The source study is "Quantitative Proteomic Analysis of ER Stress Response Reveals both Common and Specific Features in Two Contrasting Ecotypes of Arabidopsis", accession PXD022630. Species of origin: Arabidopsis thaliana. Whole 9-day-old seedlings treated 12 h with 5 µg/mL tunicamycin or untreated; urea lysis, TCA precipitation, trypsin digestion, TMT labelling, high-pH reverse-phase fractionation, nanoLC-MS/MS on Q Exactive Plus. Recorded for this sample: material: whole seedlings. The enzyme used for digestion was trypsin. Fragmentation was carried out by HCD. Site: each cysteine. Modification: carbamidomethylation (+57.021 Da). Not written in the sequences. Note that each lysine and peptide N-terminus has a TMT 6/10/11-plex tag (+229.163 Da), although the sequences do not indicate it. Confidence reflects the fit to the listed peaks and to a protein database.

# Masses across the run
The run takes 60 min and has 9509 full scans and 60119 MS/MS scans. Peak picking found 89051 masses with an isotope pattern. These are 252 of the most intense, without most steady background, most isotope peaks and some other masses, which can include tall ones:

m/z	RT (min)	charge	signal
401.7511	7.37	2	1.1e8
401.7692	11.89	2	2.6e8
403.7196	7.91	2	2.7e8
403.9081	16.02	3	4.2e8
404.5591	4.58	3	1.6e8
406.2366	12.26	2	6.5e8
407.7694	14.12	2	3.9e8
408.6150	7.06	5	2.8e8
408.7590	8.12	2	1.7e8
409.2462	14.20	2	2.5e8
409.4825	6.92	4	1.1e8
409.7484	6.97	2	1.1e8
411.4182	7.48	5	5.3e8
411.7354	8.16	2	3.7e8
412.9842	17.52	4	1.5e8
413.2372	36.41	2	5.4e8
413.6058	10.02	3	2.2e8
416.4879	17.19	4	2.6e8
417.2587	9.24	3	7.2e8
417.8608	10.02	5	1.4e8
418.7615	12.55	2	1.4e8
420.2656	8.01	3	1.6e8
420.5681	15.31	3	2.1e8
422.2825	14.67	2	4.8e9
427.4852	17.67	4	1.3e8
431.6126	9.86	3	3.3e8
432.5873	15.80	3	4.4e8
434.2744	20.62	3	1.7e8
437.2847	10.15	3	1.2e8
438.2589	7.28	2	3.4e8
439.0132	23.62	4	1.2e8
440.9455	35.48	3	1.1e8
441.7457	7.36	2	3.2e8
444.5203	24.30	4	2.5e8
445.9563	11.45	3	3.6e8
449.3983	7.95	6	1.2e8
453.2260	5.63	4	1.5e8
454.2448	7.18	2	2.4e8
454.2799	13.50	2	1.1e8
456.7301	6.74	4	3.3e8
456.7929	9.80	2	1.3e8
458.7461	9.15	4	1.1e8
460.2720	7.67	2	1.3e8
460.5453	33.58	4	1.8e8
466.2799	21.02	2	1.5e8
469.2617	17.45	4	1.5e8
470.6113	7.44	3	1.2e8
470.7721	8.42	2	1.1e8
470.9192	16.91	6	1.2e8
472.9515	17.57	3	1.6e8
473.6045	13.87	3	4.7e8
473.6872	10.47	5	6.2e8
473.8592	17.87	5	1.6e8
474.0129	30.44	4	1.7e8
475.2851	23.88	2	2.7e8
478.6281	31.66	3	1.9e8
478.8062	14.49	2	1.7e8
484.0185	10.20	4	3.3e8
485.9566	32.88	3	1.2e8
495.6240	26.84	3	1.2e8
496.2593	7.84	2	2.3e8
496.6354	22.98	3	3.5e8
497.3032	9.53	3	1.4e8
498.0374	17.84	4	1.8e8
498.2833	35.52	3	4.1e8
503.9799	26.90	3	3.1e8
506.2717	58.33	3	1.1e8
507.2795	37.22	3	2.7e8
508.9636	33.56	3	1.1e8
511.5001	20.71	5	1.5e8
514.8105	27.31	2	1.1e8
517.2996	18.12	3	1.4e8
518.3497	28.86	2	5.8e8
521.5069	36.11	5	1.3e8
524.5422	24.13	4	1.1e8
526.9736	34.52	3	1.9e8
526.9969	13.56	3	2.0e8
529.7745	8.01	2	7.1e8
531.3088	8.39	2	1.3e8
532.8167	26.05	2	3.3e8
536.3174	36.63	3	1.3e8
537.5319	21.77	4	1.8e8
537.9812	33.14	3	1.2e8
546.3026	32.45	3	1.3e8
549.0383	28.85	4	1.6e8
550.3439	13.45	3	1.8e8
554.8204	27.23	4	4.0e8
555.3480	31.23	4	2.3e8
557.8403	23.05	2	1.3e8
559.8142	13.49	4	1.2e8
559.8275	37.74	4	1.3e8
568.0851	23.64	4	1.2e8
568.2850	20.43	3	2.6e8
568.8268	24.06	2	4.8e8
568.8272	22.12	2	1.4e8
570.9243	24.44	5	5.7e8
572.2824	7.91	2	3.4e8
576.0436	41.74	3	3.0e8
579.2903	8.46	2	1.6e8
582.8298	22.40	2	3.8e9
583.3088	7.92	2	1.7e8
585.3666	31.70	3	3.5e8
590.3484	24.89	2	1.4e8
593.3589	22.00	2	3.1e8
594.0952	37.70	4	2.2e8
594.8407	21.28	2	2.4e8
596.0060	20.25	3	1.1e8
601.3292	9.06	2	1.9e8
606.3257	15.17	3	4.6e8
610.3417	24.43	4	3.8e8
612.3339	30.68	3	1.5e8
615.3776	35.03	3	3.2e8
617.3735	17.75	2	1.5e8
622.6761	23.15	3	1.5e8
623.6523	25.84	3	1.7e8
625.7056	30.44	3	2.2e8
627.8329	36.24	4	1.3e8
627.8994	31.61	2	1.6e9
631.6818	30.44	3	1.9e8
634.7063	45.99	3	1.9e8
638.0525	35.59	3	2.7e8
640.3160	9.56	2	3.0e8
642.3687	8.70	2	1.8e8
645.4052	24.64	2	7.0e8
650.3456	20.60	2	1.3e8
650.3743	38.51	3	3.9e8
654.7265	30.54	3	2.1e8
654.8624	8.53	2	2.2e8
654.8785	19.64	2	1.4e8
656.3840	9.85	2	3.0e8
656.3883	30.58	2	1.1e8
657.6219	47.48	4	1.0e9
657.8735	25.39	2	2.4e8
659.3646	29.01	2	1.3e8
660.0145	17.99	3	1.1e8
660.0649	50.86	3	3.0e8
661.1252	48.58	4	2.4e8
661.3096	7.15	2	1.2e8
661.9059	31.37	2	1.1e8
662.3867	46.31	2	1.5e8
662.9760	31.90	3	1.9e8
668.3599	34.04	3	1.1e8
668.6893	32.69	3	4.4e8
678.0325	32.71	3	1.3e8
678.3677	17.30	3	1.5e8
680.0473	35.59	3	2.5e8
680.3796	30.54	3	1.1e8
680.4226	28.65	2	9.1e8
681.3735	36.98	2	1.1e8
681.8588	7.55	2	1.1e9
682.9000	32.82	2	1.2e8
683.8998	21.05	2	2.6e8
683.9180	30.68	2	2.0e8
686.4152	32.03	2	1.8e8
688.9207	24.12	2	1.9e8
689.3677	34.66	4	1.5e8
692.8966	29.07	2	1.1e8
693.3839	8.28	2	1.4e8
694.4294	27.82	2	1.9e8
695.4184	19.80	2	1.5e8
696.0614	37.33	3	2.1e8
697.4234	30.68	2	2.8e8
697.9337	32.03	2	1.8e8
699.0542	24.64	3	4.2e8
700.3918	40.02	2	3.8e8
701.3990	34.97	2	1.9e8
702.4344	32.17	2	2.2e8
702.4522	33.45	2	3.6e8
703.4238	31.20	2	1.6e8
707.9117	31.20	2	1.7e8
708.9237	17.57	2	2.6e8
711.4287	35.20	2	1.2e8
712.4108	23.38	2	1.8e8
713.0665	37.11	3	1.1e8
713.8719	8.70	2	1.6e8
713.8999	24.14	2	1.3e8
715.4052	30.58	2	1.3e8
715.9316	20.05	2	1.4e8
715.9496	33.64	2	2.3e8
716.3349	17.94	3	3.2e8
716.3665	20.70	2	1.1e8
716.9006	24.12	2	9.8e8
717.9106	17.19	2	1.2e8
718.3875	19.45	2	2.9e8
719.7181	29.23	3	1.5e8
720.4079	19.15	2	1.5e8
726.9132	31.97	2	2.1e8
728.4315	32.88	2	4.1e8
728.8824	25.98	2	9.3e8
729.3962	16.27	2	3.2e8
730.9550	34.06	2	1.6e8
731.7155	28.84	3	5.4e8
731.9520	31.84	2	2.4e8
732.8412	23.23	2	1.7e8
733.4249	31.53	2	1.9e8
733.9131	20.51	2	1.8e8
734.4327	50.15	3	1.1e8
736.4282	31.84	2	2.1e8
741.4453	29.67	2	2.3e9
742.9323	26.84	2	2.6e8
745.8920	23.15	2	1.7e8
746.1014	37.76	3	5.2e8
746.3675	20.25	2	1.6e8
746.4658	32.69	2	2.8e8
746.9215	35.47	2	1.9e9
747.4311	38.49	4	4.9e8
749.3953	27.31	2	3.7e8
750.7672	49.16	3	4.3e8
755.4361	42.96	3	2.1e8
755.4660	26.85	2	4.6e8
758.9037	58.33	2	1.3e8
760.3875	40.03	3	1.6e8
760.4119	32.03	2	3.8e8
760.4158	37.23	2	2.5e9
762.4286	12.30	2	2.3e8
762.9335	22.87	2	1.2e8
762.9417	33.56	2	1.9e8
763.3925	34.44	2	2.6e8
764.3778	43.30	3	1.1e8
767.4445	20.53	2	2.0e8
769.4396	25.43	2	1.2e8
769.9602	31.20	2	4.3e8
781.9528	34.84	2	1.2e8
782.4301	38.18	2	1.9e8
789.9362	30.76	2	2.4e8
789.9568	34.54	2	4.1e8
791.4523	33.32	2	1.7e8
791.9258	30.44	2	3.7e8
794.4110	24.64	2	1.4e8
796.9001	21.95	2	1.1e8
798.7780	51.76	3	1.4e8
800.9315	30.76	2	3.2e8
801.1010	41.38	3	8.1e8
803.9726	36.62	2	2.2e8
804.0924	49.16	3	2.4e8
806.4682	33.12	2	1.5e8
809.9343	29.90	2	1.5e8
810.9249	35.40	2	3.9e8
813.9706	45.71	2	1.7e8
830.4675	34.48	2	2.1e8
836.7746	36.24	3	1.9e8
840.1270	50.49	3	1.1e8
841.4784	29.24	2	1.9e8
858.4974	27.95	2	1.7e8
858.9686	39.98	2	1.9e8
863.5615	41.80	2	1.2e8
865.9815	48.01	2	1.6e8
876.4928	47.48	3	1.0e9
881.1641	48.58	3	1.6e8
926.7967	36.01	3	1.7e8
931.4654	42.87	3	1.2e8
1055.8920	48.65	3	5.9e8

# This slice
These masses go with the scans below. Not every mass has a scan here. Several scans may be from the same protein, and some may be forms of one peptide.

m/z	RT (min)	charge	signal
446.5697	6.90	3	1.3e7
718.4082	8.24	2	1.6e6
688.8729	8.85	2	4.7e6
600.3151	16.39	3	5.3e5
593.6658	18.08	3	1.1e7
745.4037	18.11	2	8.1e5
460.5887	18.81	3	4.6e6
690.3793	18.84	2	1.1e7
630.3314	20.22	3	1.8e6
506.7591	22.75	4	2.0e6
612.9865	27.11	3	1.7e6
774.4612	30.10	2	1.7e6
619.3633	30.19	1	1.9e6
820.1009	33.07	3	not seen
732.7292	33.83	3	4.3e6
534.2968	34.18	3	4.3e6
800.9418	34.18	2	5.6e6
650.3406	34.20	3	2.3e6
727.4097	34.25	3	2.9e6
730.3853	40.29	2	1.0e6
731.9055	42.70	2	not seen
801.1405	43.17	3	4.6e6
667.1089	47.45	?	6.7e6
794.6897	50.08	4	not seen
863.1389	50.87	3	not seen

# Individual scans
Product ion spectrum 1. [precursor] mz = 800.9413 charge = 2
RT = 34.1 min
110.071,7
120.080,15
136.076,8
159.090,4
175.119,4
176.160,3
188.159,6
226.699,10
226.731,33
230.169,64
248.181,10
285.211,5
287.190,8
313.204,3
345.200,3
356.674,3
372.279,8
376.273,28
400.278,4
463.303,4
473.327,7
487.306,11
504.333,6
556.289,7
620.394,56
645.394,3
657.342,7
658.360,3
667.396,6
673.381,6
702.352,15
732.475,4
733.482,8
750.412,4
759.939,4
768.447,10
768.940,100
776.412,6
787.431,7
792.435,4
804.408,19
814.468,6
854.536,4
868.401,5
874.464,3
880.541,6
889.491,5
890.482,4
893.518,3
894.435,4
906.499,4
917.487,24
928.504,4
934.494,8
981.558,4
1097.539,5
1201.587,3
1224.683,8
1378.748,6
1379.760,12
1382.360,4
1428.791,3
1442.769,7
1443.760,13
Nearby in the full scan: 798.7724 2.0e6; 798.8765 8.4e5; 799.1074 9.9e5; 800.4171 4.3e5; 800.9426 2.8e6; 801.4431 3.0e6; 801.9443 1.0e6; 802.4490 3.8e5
Possible peptides:
1. GLSWNFYQK [99%]
Protein: Peroxidase 12 (PER12, Q96520)
Identified fragments:
- 376.273: y1
- 504.333: y2
- 667.396: y3
- 814.468: y4
- 928.504: y5
- 287.190: b1
- 400.278: b2
- 487.306: b3
- 673.381: b4
- 787.431: b5
- 934.494: b6
- 1097.539: b7
- 917.487: b6-17
- 372.279: a2
- 645.394: a4
- 906.499: a6
- 792.435: p-17^2
- 120.080: immonium F
- 136.076: immonium Y
- 159.090: immonium W
- 230.169: tag ion

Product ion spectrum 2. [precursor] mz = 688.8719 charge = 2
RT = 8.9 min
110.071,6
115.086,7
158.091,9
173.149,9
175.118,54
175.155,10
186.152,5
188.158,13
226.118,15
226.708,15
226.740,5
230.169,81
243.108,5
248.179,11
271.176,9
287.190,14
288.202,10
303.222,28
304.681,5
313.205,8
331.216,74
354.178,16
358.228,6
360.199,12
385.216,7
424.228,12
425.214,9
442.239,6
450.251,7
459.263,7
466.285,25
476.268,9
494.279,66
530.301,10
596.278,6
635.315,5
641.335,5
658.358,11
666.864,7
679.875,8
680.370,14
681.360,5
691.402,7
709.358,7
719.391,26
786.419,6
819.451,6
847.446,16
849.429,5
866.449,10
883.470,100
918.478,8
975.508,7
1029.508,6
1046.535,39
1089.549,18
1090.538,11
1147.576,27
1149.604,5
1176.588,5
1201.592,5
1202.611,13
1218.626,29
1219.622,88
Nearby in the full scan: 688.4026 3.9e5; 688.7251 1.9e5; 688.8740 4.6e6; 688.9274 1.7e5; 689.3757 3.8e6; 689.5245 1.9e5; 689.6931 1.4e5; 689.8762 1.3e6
Possible peptides:
1. TYPQQAGNIR [99%]
Protein: Eukaryotic translation initiation factor 5A-3 (ELF5A-3, Q9C505)
Identified fragments:
- 175.118: y1
- 288.202: y2
- 459.263: y4
- 530.301: y5
- 658.358: y6
- 786.419: y7
- 883.470: y8
- 442.239: y8^2
- 1046.535: y9
- 331.216: b1
- 494.279: b2
- 719.391: b4
- 847.446: b5
- 918.478: b6
- 975.508: b7
- 1089.549: b8
- 158.091: y1-17
- 271.176: y2-17
- 385.216: y3-17
- 641.335: y6-17
- 866.449: y8-17
- 1029.508: y9-17
- 476.268: b2-18
- 303.222: a1
- 466.285: a2
- 691.402: a4
- 819.451: a5
- 679.875: p-18^2
- 680.370: p-17^2
- 226.118: internal PQ
- 243.108: internal AGN
- 354.178: internal PQQ
- 425.214: internal PQQA
- 596.278: internal PQQAGN
- 230.169: tag ion
- 1090.538: b8 isotope

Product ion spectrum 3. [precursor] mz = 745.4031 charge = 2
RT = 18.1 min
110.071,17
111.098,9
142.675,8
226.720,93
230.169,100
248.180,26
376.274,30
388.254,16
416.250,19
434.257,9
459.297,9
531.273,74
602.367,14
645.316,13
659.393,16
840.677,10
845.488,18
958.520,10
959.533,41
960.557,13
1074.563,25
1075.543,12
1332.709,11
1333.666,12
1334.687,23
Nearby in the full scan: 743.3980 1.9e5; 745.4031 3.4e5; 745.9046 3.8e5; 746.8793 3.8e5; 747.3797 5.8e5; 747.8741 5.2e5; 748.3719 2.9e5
Possible peptides:
1. WN[+0.9840]NVSGPEK [95%]
Protein: At1g63610 (F24D7.19, Q9CAC8)
Identified fragments:
- 376.274: y1
- 602.367: y3
- 659.393: y4
- 845.488: y6
- 959.533: y7
- 1074.563: y8
- 416.250: b1
- 531.273: b2
- 645.316: b3
- 388.254: a1
- 230.169: tag ion

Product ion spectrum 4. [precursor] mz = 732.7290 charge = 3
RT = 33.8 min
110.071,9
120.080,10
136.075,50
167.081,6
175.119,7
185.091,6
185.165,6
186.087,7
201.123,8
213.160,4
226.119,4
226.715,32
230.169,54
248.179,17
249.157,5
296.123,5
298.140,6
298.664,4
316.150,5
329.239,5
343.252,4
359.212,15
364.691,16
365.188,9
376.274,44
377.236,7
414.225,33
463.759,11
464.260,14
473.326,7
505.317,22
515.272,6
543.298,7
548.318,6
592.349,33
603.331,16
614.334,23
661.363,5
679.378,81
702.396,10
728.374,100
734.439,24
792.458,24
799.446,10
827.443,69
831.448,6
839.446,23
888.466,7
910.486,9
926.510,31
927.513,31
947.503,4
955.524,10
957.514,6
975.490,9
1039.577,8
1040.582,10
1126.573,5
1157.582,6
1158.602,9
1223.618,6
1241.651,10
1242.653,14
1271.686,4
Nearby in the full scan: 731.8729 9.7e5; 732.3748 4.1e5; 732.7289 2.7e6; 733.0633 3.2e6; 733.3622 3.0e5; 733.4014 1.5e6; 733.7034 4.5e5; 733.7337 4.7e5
Possible peptides:
1. EPSANVVLSDYISSEK [99%]
Protein: ER membrane protein complex subunit 8/9 homolog (EMB2731, Q9FG71)
Identified fragments:
- 376.274: y1
- 505.317: y2
- 592.349: y3
- 679.378: y4
- 792.458: y5
- 955.524: y6
- 1157.582: y8
- 359.212: b1
- 543.298: b3
- 614.334: b4
- 728.374: b5
- 827.443: b6
- 926.510: b7
- 1241.651: b10
- 661.363: y4-18
- 910.486: y15-18^2
- 799.446: a6
- 167.081: internal PS-18
- 185.091: internal PS
- 185.165: internal VL-28
- 186.087: internal AN
- 201.123: internal LS
- 213.160: internal VL
- 298.140: internal LSD-18
- 316.150: internal LSD
- 136.075: immonium Y
- 230.169: tag ion
- 927.513: b7 isotope
- 1242.653: b10 isotope

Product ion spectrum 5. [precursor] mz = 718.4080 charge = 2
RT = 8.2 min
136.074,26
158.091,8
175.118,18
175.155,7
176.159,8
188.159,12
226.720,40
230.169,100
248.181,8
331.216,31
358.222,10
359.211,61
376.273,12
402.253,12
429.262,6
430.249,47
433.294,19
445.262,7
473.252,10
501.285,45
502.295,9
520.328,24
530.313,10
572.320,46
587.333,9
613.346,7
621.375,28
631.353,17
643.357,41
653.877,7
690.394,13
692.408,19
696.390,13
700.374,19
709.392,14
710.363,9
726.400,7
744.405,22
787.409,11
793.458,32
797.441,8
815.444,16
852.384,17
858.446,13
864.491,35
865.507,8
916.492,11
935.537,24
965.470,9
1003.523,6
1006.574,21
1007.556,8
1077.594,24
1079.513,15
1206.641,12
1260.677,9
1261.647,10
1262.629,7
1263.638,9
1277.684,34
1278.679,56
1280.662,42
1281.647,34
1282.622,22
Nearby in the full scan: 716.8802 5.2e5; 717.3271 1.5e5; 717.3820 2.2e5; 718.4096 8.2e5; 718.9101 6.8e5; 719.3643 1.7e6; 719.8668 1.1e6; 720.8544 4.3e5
Possible peptides:
1. EAAAATATSGK [99%]
Protein: EIF4B1 (AXX17_At3g28630, A0A178VCE6)
Identified fragments:
- 376.273: y1
- 433.294: y2
- 520.328: y3
- 621.375: y4
- 692.408: y5
- 793.458: y6
- 864.491: y7
- 935.537: y8
- 1006.574: y9
- 1077.594: y10
- 359.211: b1
- 430.249: b2
- 501.285: b3
- 572.320: b4
- 643.357: b5
- 744.405: b6
- 815.444: b7
- 916.492: b8
- 1003.523: b9
- 726.400: b6-18
- 797.441: b7-18
- 331.216: a1
- 402.253: a2
- 230.169: tag ion
- 502.295: b3 isotope
- 865.507: y7 isotope
Apparently also in the isolation window: ENIGGSAYGGQR, 2+, precursor 719.36. Ions: y1 175.118, b2 473.252, b5 700.374, b6 787.409, y9 852.384, b7 858.446, y10 965.470, y11 1079.513

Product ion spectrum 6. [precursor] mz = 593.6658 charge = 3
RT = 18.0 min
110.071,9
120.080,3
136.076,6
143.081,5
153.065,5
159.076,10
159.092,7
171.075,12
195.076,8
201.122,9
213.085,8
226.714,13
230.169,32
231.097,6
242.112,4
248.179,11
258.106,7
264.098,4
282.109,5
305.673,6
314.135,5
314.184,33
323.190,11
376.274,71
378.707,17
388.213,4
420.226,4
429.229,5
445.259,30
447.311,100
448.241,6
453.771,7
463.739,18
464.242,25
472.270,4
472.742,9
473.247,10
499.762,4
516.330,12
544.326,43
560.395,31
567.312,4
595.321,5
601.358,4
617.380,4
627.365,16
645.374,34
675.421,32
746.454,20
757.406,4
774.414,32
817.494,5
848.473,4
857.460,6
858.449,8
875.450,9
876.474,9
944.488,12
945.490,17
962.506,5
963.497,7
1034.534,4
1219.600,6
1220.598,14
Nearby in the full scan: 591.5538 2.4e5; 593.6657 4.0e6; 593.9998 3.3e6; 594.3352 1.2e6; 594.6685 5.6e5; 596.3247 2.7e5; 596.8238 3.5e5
Possible peptides:
1. TNVTETSAADLAK [99%]
Protein: At1g63610 (F24D7.19, Q9CAC8)
Identified fragments:
- 376.274: y1
- 447.311: y2
- 560.395: y3
- 675.421: y4
- 746.454: y5
- 817.494: y6
- 445.259: b2
- 544.326: b3
- 645.374: b4
- 774.414: b5
- 1219.600: b10
- 627.365: b4-18
- 857.460: b6-18
- 944.488: b7-18
- 516.330: a3
- 617.380: a4
- 143.081: internal AA
- 159.076: internal SA
- 201.122: internal VT
- 213.085: internal TE-18
- 231.097: internal TE
- 258.106: internal AAD
- 230.169: tag ion

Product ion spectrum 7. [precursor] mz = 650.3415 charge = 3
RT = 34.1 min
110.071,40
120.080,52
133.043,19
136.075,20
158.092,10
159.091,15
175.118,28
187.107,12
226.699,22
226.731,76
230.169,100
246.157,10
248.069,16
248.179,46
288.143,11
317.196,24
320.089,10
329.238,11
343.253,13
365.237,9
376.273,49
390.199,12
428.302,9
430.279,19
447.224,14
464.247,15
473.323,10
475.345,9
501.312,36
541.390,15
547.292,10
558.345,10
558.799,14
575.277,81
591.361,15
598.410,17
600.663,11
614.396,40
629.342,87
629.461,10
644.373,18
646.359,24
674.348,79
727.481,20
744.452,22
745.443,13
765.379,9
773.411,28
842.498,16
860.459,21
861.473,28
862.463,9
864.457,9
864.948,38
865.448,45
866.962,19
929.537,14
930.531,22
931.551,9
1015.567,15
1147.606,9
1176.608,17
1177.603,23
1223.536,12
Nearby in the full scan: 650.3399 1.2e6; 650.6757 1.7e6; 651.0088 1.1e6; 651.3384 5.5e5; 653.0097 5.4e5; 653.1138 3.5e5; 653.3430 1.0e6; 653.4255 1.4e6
Possible peptides:
1. CGQVVSCSDILALAAR [99%]
Protein: Peroxidase 12 (PER12, Q96520)
Identified fragments:
- 175.118: y1
- 246.157: y2
- 317.196: y3
- 430.279: y4
- 501.312: y5
- 614.396: y6
- 727.481: y7
- 842.498: y8
- 929.537: y9
- 1176.608: y11
- 390.199: b1
- 447.224: b2
- 575.277: b3
- 674.348: b4
- 773.411: b5
- 860.459: b6
- 158.092: y1-17
- 629.342: y12-18^2
- 547.292: a3
- 646.359: a4
- 133.043: immonium C(cam)
- 230.169: tag ion
- 1177.603: y11 isotope

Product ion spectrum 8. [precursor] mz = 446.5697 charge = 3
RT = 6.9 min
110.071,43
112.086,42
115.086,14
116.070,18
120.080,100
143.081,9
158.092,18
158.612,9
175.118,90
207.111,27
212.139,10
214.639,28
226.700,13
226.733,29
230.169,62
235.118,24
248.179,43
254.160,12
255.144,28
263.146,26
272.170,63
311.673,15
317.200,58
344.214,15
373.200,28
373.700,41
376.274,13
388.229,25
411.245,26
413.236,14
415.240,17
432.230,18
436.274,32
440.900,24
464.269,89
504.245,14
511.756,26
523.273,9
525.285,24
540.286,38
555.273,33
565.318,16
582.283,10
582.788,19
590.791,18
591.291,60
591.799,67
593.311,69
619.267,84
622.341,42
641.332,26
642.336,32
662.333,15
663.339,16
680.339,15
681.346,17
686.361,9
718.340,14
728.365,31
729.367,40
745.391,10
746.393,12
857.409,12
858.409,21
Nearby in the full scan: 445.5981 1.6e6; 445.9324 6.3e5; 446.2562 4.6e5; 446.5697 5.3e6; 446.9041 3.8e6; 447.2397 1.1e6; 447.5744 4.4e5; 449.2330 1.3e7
Possible peptides:
1. SFESTERPR [99%]
Protein: EIF4B1 (AXX17_At3g28630, A0A178VCE6)
Identified fragments:
- 175.118: y1
- 272.170: y2
- 214.639: y3^2
- 745.391: y6
- 373.200: y6^2
- 317.200: b1
- 464.269: b2
- 593.311: b3
- 680.339: b4
- 158.092: y1-17
- 254.160: y2-18
- 255.144: y2-17
- 411.245: y3-17
- 540.286: y4-17
- 641.332: y5-17
- 728.365: y6-17
- 857.409: y7-17
- 662.333: b4-18
- 436.274: a2
- 565.318: a3
- 112.086: immonium R-17
- 120.080: immonium F
- 230.169: tag ion

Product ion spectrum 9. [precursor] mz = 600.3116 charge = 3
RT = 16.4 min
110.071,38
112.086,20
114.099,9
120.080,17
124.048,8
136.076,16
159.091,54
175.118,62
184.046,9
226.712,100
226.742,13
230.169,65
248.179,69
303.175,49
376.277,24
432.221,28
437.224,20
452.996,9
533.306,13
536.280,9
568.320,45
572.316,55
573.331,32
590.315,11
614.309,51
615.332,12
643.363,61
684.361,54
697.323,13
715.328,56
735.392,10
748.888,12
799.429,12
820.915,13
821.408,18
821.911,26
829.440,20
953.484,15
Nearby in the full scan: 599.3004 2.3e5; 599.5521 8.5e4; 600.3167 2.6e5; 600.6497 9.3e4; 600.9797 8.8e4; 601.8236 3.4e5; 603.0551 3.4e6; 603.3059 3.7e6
Possible peptides:
1. GAVDAWVRPADEQR [75%]
Protein: EIF4B1 (AXX17_At3g28630, A0A178VCE6), if the peptide is right
Identified fragments:
- 175.118: y1
- 303.175: y2
- 432.221: y3
- 715.328: y6
- 614.309: y10^2
- 572.316: b4
- 643.363: b5
- 829.440: b6
- 684.361: b11^2
- 748.888: b12^2
- 697.323: y6-18
- 953.484: y8-17
- 112.086: immonium R-17
- 159.091: immonium W
- 230.169: tag ion

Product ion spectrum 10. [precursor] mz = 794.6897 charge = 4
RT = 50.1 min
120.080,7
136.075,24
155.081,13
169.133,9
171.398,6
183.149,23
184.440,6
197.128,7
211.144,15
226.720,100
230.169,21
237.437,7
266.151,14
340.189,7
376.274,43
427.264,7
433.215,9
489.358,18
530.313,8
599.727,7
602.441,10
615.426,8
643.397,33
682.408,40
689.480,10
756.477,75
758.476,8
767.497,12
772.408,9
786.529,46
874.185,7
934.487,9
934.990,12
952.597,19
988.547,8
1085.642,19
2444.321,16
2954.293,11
Possible peptides:
1. NVSLLPVSEGGYLADTPGFNQPSLLK at M+1 [90%]
Protein: Small ribosomal subunit biogenesis GTPase RsgA 1, mitochondrial (rsgA, Q4V399)
Identified fragments:
- 376.274: y1
- 489.358: y2
- 602.441: y3
- 689.480: y4
- 786.529: y5
- 530.313: b3
- 643.397: b4
- 756.477: b5
- 952.597: b7
- 155.081: internal PG
- 169.133: internal PV-28
- 183.149: internal LP-28
- 197.128: internal PV
- 211.144: internal LP
- 120.080: immonium F
- 136.075: immonium Y
- 230.169: tag ion

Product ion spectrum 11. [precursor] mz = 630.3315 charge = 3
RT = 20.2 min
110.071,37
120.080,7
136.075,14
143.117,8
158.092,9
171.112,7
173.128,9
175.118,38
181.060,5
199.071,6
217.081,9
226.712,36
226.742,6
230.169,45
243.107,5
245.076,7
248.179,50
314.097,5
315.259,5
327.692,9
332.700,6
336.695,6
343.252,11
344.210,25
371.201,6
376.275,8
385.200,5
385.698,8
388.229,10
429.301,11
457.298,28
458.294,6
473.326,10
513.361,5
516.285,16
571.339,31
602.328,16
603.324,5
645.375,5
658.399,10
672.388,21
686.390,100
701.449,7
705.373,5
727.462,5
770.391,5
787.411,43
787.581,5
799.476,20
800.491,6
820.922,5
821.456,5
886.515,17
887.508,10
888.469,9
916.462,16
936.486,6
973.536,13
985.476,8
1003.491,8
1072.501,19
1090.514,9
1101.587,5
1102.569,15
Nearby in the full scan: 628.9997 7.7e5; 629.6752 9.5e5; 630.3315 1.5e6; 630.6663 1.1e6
Possible peptides:
1. NINTDESSIGLQNVR [99%]
Protein: Protein decapping 5 (DCP5, Q9C658)
Identified fragments:
- 175.118: y1
- 388.229: y3
- 516.285: y4
- 686.390: y6
- 799.476: y7
- 886.515: y8
- 973.536: y9
- 1102.569: y10
- 344.210: b1
- 457.298: b2
- 571.339: b3
- 672.388: b4
- 787.411: b5
- 916.462: b6
- 1003.491: b7
- 1090.514: b8
- 158.092: y1-17
- 371.201: y3-17
- 770.391: b5-17
- 985.476: b7-18
- 1072.501: b8-18
- 429.301: a2
- 888.469: a6
- 143.117: internal IG-28
- 171.112: internal IG
- 199.071: internal TD-18
- 217.081: internal TD
- 243.107: internal QN
- 245.076: internal DE
- 230.169: tag ion
- 458.294: b2 isotope
- 800.491: y7 isotope
- 887.508: y8 isotope

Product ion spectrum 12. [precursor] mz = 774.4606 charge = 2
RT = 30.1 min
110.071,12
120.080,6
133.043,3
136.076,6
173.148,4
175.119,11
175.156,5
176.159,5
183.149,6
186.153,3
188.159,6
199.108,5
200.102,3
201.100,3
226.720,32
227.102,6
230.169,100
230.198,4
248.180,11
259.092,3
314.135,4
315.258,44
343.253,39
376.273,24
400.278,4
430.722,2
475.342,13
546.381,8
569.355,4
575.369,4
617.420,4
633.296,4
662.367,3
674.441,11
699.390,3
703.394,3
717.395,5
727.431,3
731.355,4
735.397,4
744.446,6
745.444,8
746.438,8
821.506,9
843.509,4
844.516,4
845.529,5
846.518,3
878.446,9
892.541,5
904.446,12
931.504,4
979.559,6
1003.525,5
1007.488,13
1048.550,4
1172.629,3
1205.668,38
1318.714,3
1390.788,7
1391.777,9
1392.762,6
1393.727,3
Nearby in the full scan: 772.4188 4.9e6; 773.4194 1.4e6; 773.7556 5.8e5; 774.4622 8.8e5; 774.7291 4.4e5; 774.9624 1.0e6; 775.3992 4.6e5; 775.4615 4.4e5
Possible peptides:
1. IPESAFGAAVK [99%]
Protein: Protein transport protein SEC24 C (SEC24C, Q9M081)
Identified fragments:
- 376.273: y1
- 475.342: y2
- 546.381: y3
- 617.420: y4
- 674.441: y5
- 821.506: y6
- 892.541: y7
- 979.559: y8
- 1205.668: y10
- 343.253: b1
- 569.355: b3
- 727.431: b5
- 931.504: b7
- 1172.629: b10
- 315.258: a1
- 200.102: internal GAA
- 314.135: internal PES
- 120.080: immonium F
- 230.169: tag ion

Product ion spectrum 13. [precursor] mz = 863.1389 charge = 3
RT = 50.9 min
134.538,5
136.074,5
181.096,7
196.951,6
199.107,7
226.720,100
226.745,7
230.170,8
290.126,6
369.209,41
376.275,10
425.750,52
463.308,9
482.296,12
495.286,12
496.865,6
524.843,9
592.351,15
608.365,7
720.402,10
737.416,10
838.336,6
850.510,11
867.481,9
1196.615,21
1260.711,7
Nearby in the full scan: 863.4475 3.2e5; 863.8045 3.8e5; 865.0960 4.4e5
Possible peptides:
1. QHLELLLDSIPTMFQESK [99%]
Protein: Protein transport protein SEC24 C (SEC24C, Q9M081)
Identified fragments:
- 376.275: y1
- 463.308: y2
- 592.351: y3
- 720.402: y4
- 867.481: y5
- 1196.615: y8
- 495.286: b2
- 608.365: b3
- 737.416: b4
- 369.209: b4^2
- 850.510: b5
- 425.750: b5^2
- 482.296: b6^2
- 1260.711: b9-18
- 181.096: internal PT-18
- 199.107: internal PT
- 230.170: tag ion

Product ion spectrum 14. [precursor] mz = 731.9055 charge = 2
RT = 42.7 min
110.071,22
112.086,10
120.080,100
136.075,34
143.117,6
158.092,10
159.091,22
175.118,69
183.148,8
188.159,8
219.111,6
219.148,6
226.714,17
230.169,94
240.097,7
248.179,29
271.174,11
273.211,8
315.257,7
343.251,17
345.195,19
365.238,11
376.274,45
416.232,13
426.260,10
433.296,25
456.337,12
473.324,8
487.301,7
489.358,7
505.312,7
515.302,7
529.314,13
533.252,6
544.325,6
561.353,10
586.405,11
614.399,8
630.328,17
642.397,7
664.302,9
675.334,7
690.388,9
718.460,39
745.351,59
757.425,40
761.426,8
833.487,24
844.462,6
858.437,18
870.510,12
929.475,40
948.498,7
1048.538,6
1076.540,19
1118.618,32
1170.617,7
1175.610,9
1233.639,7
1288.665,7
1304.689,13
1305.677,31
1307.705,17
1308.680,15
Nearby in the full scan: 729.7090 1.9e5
Possible peptides:
1. DGLDDIAFVLR [99%]
Protein: Small ribosomal subunit biogenesis GTPase RsgA 1, mitochondrial (rsgA, Q4V399)
Identified fragments:
- 175.118: y1
- 718.460: y6
- 833.487: y7
- 1118.618: y10
- 345.195: b1
- 515.302: b3
- 630.328: b4
- 745.351: b5
- 858.437: b6
- 929.475: b7
- 1076.540: b8
- 1175.610: b9
- 158.092: y1-17
- 271.174: y2-17
- 487.301: a3
- 1048.538: a8
- 219.111: internal AF
- 112.086: immonium R-17
- 120.080: immonium F
- 230.169: tag ion

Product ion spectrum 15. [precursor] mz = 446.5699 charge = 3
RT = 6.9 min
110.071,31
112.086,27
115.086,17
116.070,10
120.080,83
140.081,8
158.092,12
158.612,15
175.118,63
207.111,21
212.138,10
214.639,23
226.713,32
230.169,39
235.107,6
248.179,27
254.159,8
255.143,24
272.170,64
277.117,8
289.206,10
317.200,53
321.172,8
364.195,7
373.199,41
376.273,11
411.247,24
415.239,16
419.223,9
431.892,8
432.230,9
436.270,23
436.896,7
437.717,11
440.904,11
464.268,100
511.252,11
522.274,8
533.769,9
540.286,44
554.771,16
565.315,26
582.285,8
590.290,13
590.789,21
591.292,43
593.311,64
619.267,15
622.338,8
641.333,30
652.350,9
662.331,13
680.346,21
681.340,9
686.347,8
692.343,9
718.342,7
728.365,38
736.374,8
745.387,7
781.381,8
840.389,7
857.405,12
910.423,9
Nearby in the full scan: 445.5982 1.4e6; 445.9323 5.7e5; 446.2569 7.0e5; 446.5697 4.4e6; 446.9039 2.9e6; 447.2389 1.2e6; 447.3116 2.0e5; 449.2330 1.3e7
The same precursor as scan 8 and at about the same time. The peaks in common include that scan's b2, b3, b4, y1, y2, y3^2, y6 and y6^2.
Possible peptides:
1. SFESTERPR [99%]
Protein: EIF4B1 (AXX17_At3g28630, A0A178VCE6)
Identified fragments:
- 175.118: y1
- 272.170: y2
- 214.639: y3^2
- 745.387: y6
- 373.199: y6^2
- 437.717: y7^2
- 511.252: y8^2
- 317.200: b1
- 464.268: b2
- 593.311: b3
- 680.346: b4
- 781.381: b5
- 910.423: b6
- 533.769: b7^2
- 582.285: b8^2
- 158.092: y1-17
- 254.159: y2-18
- 255.143: y2-17
- 411.247: y3-17
- 540.286: y4-17
- 641.333: y5-17
- 321.172: y5-17^2
- 728.365: y6-17
- 364.195: y6-18^2
- 857.405: y7-17
- 662.331: b4-18
- 289.206: a1
- 436.270: a2
- 565.315: a3
- 652.350: a4
- 277.117: internal FE
- 112.086: immonium R-17
- 120.080: immonium F
- 230.169: tag ion
- 681.340: b4 isotope

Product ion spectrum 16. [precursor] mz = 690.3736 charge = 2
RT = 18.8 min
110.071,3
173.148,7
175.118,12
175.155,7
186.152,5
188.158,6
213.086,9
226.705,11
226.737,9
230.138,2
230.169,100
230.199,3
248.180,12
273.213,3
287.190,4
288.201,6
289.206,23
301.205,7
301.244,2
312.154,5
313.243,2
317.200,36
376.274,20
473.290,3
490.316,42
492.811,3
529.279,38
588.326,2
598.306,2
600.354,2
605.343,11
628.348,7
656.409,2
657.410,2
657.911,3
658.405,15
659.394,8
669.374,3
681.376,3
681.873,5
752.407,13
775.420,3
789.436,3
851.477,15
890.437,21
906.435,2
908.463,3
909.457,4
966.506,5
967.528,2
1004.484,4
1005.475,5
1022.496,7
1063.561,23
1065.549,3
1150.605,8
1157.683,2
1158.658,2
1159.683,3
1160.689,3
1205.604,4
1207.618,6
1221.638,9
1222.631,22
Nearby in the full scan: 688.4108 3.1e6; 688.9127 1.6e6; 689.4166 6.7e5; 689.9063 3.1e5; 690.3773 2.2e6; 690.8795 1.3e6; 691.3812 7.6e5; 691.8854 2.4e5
Possible peptides:
1. SPDVFDNK [90%]
Protein: Peroxidase 12 (PER12, Q96520)
Identified fragments:
- 376.274: y1
- 490.316: y2
- 605.343: y3
- 752.407: y4
- 851.477: y5
- 966.506: y6
- 1063.561: y7
- 317.200: b1
- 529.279: b3
- 628.348: b4
- 775.420: b5
- 890.437: b6
- 1004.484: b7
- 473.290: y2-17
- 289.206: a1
- 600.354: a4
- 681.376: p-18^2
- 213.086: internal PD
- 312.154: internal PDV
- 230.169: tag ion
- 681.873: p-18^2 isotope
- 1005.475: b7 isotope

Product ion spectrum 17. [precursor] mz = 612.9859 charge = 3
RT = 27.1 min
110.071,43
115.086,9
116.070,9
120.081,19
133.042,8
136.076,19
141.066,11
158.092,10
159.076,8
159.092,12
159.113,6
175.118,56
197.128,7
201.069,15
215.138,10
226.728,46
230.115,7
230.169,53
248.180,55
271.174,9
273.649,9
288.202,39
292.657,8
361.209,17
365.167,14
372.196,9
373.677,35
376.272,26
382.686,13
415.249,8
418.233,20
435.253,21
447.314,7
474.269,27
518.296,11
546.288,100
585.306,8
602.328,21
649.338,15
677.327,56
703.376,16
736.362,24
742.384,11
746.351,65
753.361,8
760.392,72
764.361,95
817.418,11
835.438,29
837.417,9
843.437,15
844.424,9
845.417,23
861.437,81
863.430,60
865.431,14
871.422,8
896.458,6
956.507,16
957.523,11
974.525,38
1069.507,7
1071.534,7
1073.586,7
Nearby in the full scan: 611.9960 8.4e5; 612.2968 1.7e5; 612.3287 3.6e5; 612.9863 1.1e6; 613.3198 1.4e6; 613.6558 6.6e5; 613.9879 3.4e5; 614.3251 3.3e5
Possible peptides:
1. MGQMSVLTGTQGEIR [99%]
Protein: Peroxidase 12 (PER12, Q96520)
Identified fragments:
- 175.118: y1
- 288.202: y2
- 474.269: y4
- 602.328: y5
- 703.376: y6
- 760.392: y7
- 861.437: y8
- 974.525: y9
- 1073.586: y10
- 361.209: b1
- 418.233: b2
- 546.288: b3
- 677.327: b4
- 764.361: b5
- 863.430: b6
- 158.092: y1-17
- 271.174: y2-17
- 585.306: y5-17
- 292.657: y5-18^2
- 742.384: y7-18
- 843.437: y8-18
- 844.424: y8-17
- 956.507: y9-18
- 746.351: b5-18
- 845.417: b6-18
- 518.296: a3
- 649.338: a4
- 736.362: a5
- 835.438: a6
- 141.066: internal TG-18
- 159.076: internal TG
- 197.128: internal LT-18
- 215.138: internal LT
- 230.115: internal TQ
- 230.169: tag ion
- 957.523: y9-18 isotope

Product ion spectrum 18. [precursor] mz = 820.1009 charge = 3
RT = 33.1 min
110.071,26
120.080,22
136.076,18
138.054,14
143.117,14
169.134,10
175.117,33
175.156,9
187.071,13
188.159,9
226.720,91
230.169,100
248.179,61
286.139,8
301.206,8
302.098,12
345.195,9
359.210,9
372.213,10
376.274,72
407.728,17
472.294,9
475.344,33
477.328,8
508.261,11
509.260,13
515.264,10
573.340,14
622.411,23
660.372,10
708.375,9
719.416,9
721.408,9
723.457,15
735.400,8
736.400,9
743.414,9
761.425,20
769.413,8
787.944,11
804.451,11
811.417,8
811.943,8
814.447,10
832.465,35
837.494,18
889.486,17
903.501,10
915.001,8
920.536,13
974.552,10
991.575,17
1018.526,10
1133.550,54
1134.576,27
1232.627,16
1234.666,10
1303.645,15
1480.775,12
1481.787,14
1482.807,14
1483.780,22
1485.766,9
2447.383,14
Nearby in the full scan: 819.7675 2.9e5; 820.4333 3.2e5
Possible peptides:
1. ELTSTAGEDVAVAM[+15.9949]NTFVK at M+1 [99%]
Protein: At1g63610 (F24D7.19, Q9CAC8)
Identified fragments:
- 376.274: y1
- 475.344: y2
- 622.411: y3
- 723.457: y4
- 837.494: y5
- 359.210: b1
- 472.294: b2
- 573.340: b3
- 660.372: b4
- 761.425: b5
- 832.465: b6
- 889.486: b7
- 1018.526: b8
- 1133.550: b9
- 1232.627: b10
- 1303.645: b11
- 920.536: y6-64
- 991.575: y7-64
- 743.414: b5-18
- 814.447: b6-18
- 286.139: internal DVA
- 302.098: internal GED
- 120.080: immonium F
- 230.169: tag ion

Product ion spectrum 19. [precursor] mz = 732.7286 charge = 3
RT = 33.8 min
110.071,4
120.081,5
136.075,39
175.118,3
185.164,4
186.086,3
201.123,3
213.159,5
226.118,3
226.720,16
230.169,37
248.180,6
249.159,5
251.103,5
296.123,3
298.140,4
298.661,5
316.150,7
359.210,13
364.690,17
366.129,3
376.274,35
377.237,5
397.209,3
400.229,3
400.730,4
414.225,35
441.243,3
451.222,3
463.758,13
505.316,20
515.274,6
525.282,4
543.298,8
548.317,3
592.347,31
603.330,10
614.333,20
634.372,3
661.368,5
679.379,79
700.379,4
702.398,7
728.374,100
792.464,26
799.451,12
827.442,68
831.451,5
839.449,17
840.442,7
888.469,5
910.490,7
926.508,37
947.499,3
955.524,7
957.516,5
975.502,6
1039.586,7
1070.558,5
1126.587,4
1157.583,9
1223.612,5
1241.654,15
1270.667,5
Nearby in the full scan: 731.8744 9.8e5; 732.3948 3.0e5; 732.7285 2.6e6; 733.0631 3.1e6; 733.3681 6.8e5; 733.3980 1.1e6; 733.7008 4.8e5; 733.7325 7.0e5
The same precursor as scan 4 and at about the same time. The peaks in common include that scan's b10, y1, y2, y3, y4, y5, y6 and y8.
Possible peptides:
1. EPSANVVLSDYISSEK [99%]
Protein: ER membrane protein complex subunit 8/9 homolog (EMB2731, Q9FG71)
Identified fragments:
- 376.274: y1
- 505.316: y2
- 592.347: y3
- 679.379: y4
- 792.464: y5
- 955.524: y6
- 1070.558: y7
- 1157.583: y8
- 1270.667: y9
- 359.210: b1
- 543.298: b3
- 614.333: b4
- 728.374: b5
- 827.442: b6
- 926.508: b7
- 1039.586: b8
- 1241.654: b10
- 661.368: y4-18
- 910.490: y15-18^2
- 525.282: b3-18
- 700.379: a5
- 799.451: a6
- 185.164: internal VL-28
- 186.086: internal AN
- 201.123: internal LS
- 213.159: internal VL
- 298.140: internal LSD-18
- 316.150: internal LSD
- 366.129: internal SDY
- 451.222: internal YISS
- 136.075: immonium Y
- 230.169: tag ion

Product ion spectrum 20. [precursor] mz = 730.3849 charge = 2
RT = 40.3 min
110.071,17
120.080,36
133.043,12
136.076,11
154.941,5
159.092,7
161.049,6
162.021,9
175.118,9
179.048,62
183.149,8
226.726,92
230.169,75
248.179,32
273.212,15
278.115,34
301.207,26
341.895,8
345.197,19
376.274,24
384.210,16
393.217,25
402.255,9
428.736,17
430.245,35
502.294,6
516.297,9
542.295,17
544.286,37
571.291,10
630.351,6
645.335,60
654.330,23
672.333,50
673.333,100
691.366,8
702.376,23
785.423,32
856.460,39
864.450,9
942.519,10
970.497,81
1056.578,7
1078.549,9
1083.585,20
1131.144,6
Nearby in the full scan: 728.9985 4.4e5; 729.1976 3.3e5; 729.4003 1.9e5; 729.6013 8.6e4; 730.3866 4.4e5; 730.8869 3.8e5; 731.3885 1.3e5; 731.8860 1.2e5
Possible peptides:
1. DPETLANLVVC [99%]
Protein: Coatomer subunit epsilon-1 (At1g30630, Q9SA78) (or a close relative)
Identified fragments:
- 179.048: y1
- 278.115: y2
- 345.197: b1
- 571.291: b3
- 672.333: b4
- 785.423: b5
- 856.460: b6
- 970.497: b7
- 1083.585: b8
- 654.330: b4-18
- 942.519: a7
- 133.043: immonium C(cam)
- 230.169: tag ion

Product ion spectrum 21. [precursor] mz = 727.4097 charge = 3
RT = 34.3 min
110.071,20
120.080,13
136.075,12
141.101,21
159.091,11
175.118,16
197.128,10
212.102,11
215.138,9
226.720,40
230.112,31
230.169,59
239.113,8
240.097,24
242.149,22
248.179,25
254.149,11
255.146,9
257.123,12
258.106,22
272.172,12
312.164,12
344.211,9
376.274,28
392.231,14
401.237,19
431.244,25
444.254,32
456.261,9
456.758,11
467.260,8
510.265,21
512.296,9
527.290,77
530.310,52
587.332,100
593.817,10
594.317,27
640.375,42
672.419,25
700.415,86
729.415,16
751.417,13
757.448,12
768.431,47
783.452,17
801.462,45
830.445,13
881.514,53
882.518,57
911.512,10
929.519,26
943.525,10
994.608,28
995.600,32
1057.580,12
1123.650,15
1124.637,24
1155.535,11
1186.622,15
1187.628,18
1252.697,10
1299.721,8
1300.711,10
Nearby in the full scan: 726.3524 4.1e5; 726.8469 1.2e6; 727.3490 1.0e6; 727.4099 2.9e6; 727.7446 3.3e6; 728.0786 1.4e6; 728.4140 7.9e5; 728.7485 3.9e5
Possible peptides:
1. NSVGLTQQEILQLPTGPR [99%]
Protein: EIF4B1 (AXX17_At3g28630, A0A178VCE6)
Identified fragments:
- 175.118: y1
- 272.172: y2
- 527.290: y5
- 640.375: y6
- 768.431: y7
- 881.514: y8
- 994.608: y9
- 1123.650: y10
- 344.211: b1
- 431.244: b2
- 530.310: b3
- 587.332: b4
- 700.415: b5
- 801.462: b6
- 929.519: b7
- 1057.580: b8
- 1186.622: b9
- 255.146: y2-17
- 312.164: y3-17
- 510.265: y5-17
- 512.296: b3-18
- 783.452: b6-18
- 911.512: b7-18
- 672.419: a5
- 197.128: internal LT-18
- 212.102: internal TQ-18
- 215.138: internal LT
- 230.112: internal TQ
- 240.097: internal QE-18
- 242.149: internal LQ
- 257.123: internal QQ
- 258.106: internal QE
- 230.169: tag ion
- 882.518: y8 isotope
- 995.600: y9 isotope
- 1187.628: b9 isotope

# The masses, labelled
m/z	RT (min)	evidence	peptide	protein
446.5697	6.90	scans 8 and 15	SFESTERPR	EIF4B1 (A0A178VCE6)
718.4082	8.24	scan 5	EAAAATATSGK	EIF4B1 (A0A178VCE6)
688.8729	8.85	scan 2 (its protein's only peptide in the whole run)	TYPQQAGNIR	ELF5A-3 (rests on one peptide)
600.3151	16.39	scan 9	GAVDAWVRPADEQR (uncertain)	EIF4B1 (A0A178VCE6), if the peptide is right
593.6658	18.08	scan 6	TNVTETSAADLAK	F24D7.19
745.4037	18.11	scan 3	WN[+0.9840]NVSGPEK	F24D7.19
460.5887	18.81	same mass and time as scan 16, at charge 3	SPDVFDNK	PER12
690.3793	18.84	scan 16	SPDVFDNK	PER12
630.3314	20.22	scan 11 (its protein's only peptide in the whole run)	NINTDESSIGLQNVR	DCP5 (rests on one peptide)
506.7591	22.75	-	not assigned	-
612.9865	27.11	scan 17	MGQMSVLTGTQGEIR	PER12
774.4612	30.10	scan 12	IPESAFGAAVK	SEC24C
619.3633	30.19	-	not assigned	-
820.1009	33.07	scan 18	ELTSTAGEDVAVAM[+15.9949]NTFVK at M+1	F24D7.19
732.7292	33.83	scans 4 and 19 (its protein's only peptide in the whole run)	EPSANVVLSDYISSEK	EMB2731 (rests on one peptide)
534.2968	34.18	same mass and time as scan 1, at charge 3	GLSWNFYQK	PER12
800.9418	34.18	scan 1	GLSWNFYQK	PER12
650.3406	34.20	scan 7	CGQVVSCSDILALAAR	PER12
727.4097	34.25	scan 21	NSVGLTQQEILQLPTGPR	EIF4B1 (A0A178VCE6)
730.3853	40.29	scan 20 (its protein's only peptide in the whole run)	DPETLANLVVC	At1g30630 (or a close relative) (rests on one peptide)
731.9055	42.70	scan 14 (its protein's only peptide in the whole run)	DGLDDIAFVLR	rsgA (rests on one peptide)
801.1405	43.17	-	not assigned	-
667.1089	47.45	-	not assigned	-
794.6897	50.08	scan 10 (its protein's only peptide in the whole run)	NVSLLPVSEGGYLADTPGFNQPSLLK at M+1	rsgA (rests on one peptide)
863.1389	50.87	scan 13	QHLELLLDSIPTMFQESK	SEC24C

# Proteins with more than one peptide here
- Scans 1, 7, 16 and 17: 4 peptides of Peroxidase 12 (PER12, Q96520). These scans cover residues 43-51, 134-149, 262-269 and 318-332 of its 358 residues.
- Scans 3, 6 and 18: 3 peptides of At1g63610 (F24D7.19, Q9CAC8). These scans cover residues 203-211, 257-275 and 288-300 of its 340 residues.
- Scans 5, 8, 15 and 21: 3 peptides of EIF4B1 (AXX17_At3g28630, A0A178VCE6). These scans cover residues 43-53, 77-94 and 485-493 of its 531 residues. Scan 9 may belong here too.
- Scans 10 and 14: 2 peptides of Small ribosomal subunit biogenesis GTPase RsgA 1, mitochondrial (rsgA, Q4V399). These scans cover residues 194-204 and 270-295 of its 433 residues.
- Scans 12 and 13: 2 peptides of Protein transport protein SEC24 C (SEC24C, Q9M081). These scans cover residues 594-622 of its 1080 residues.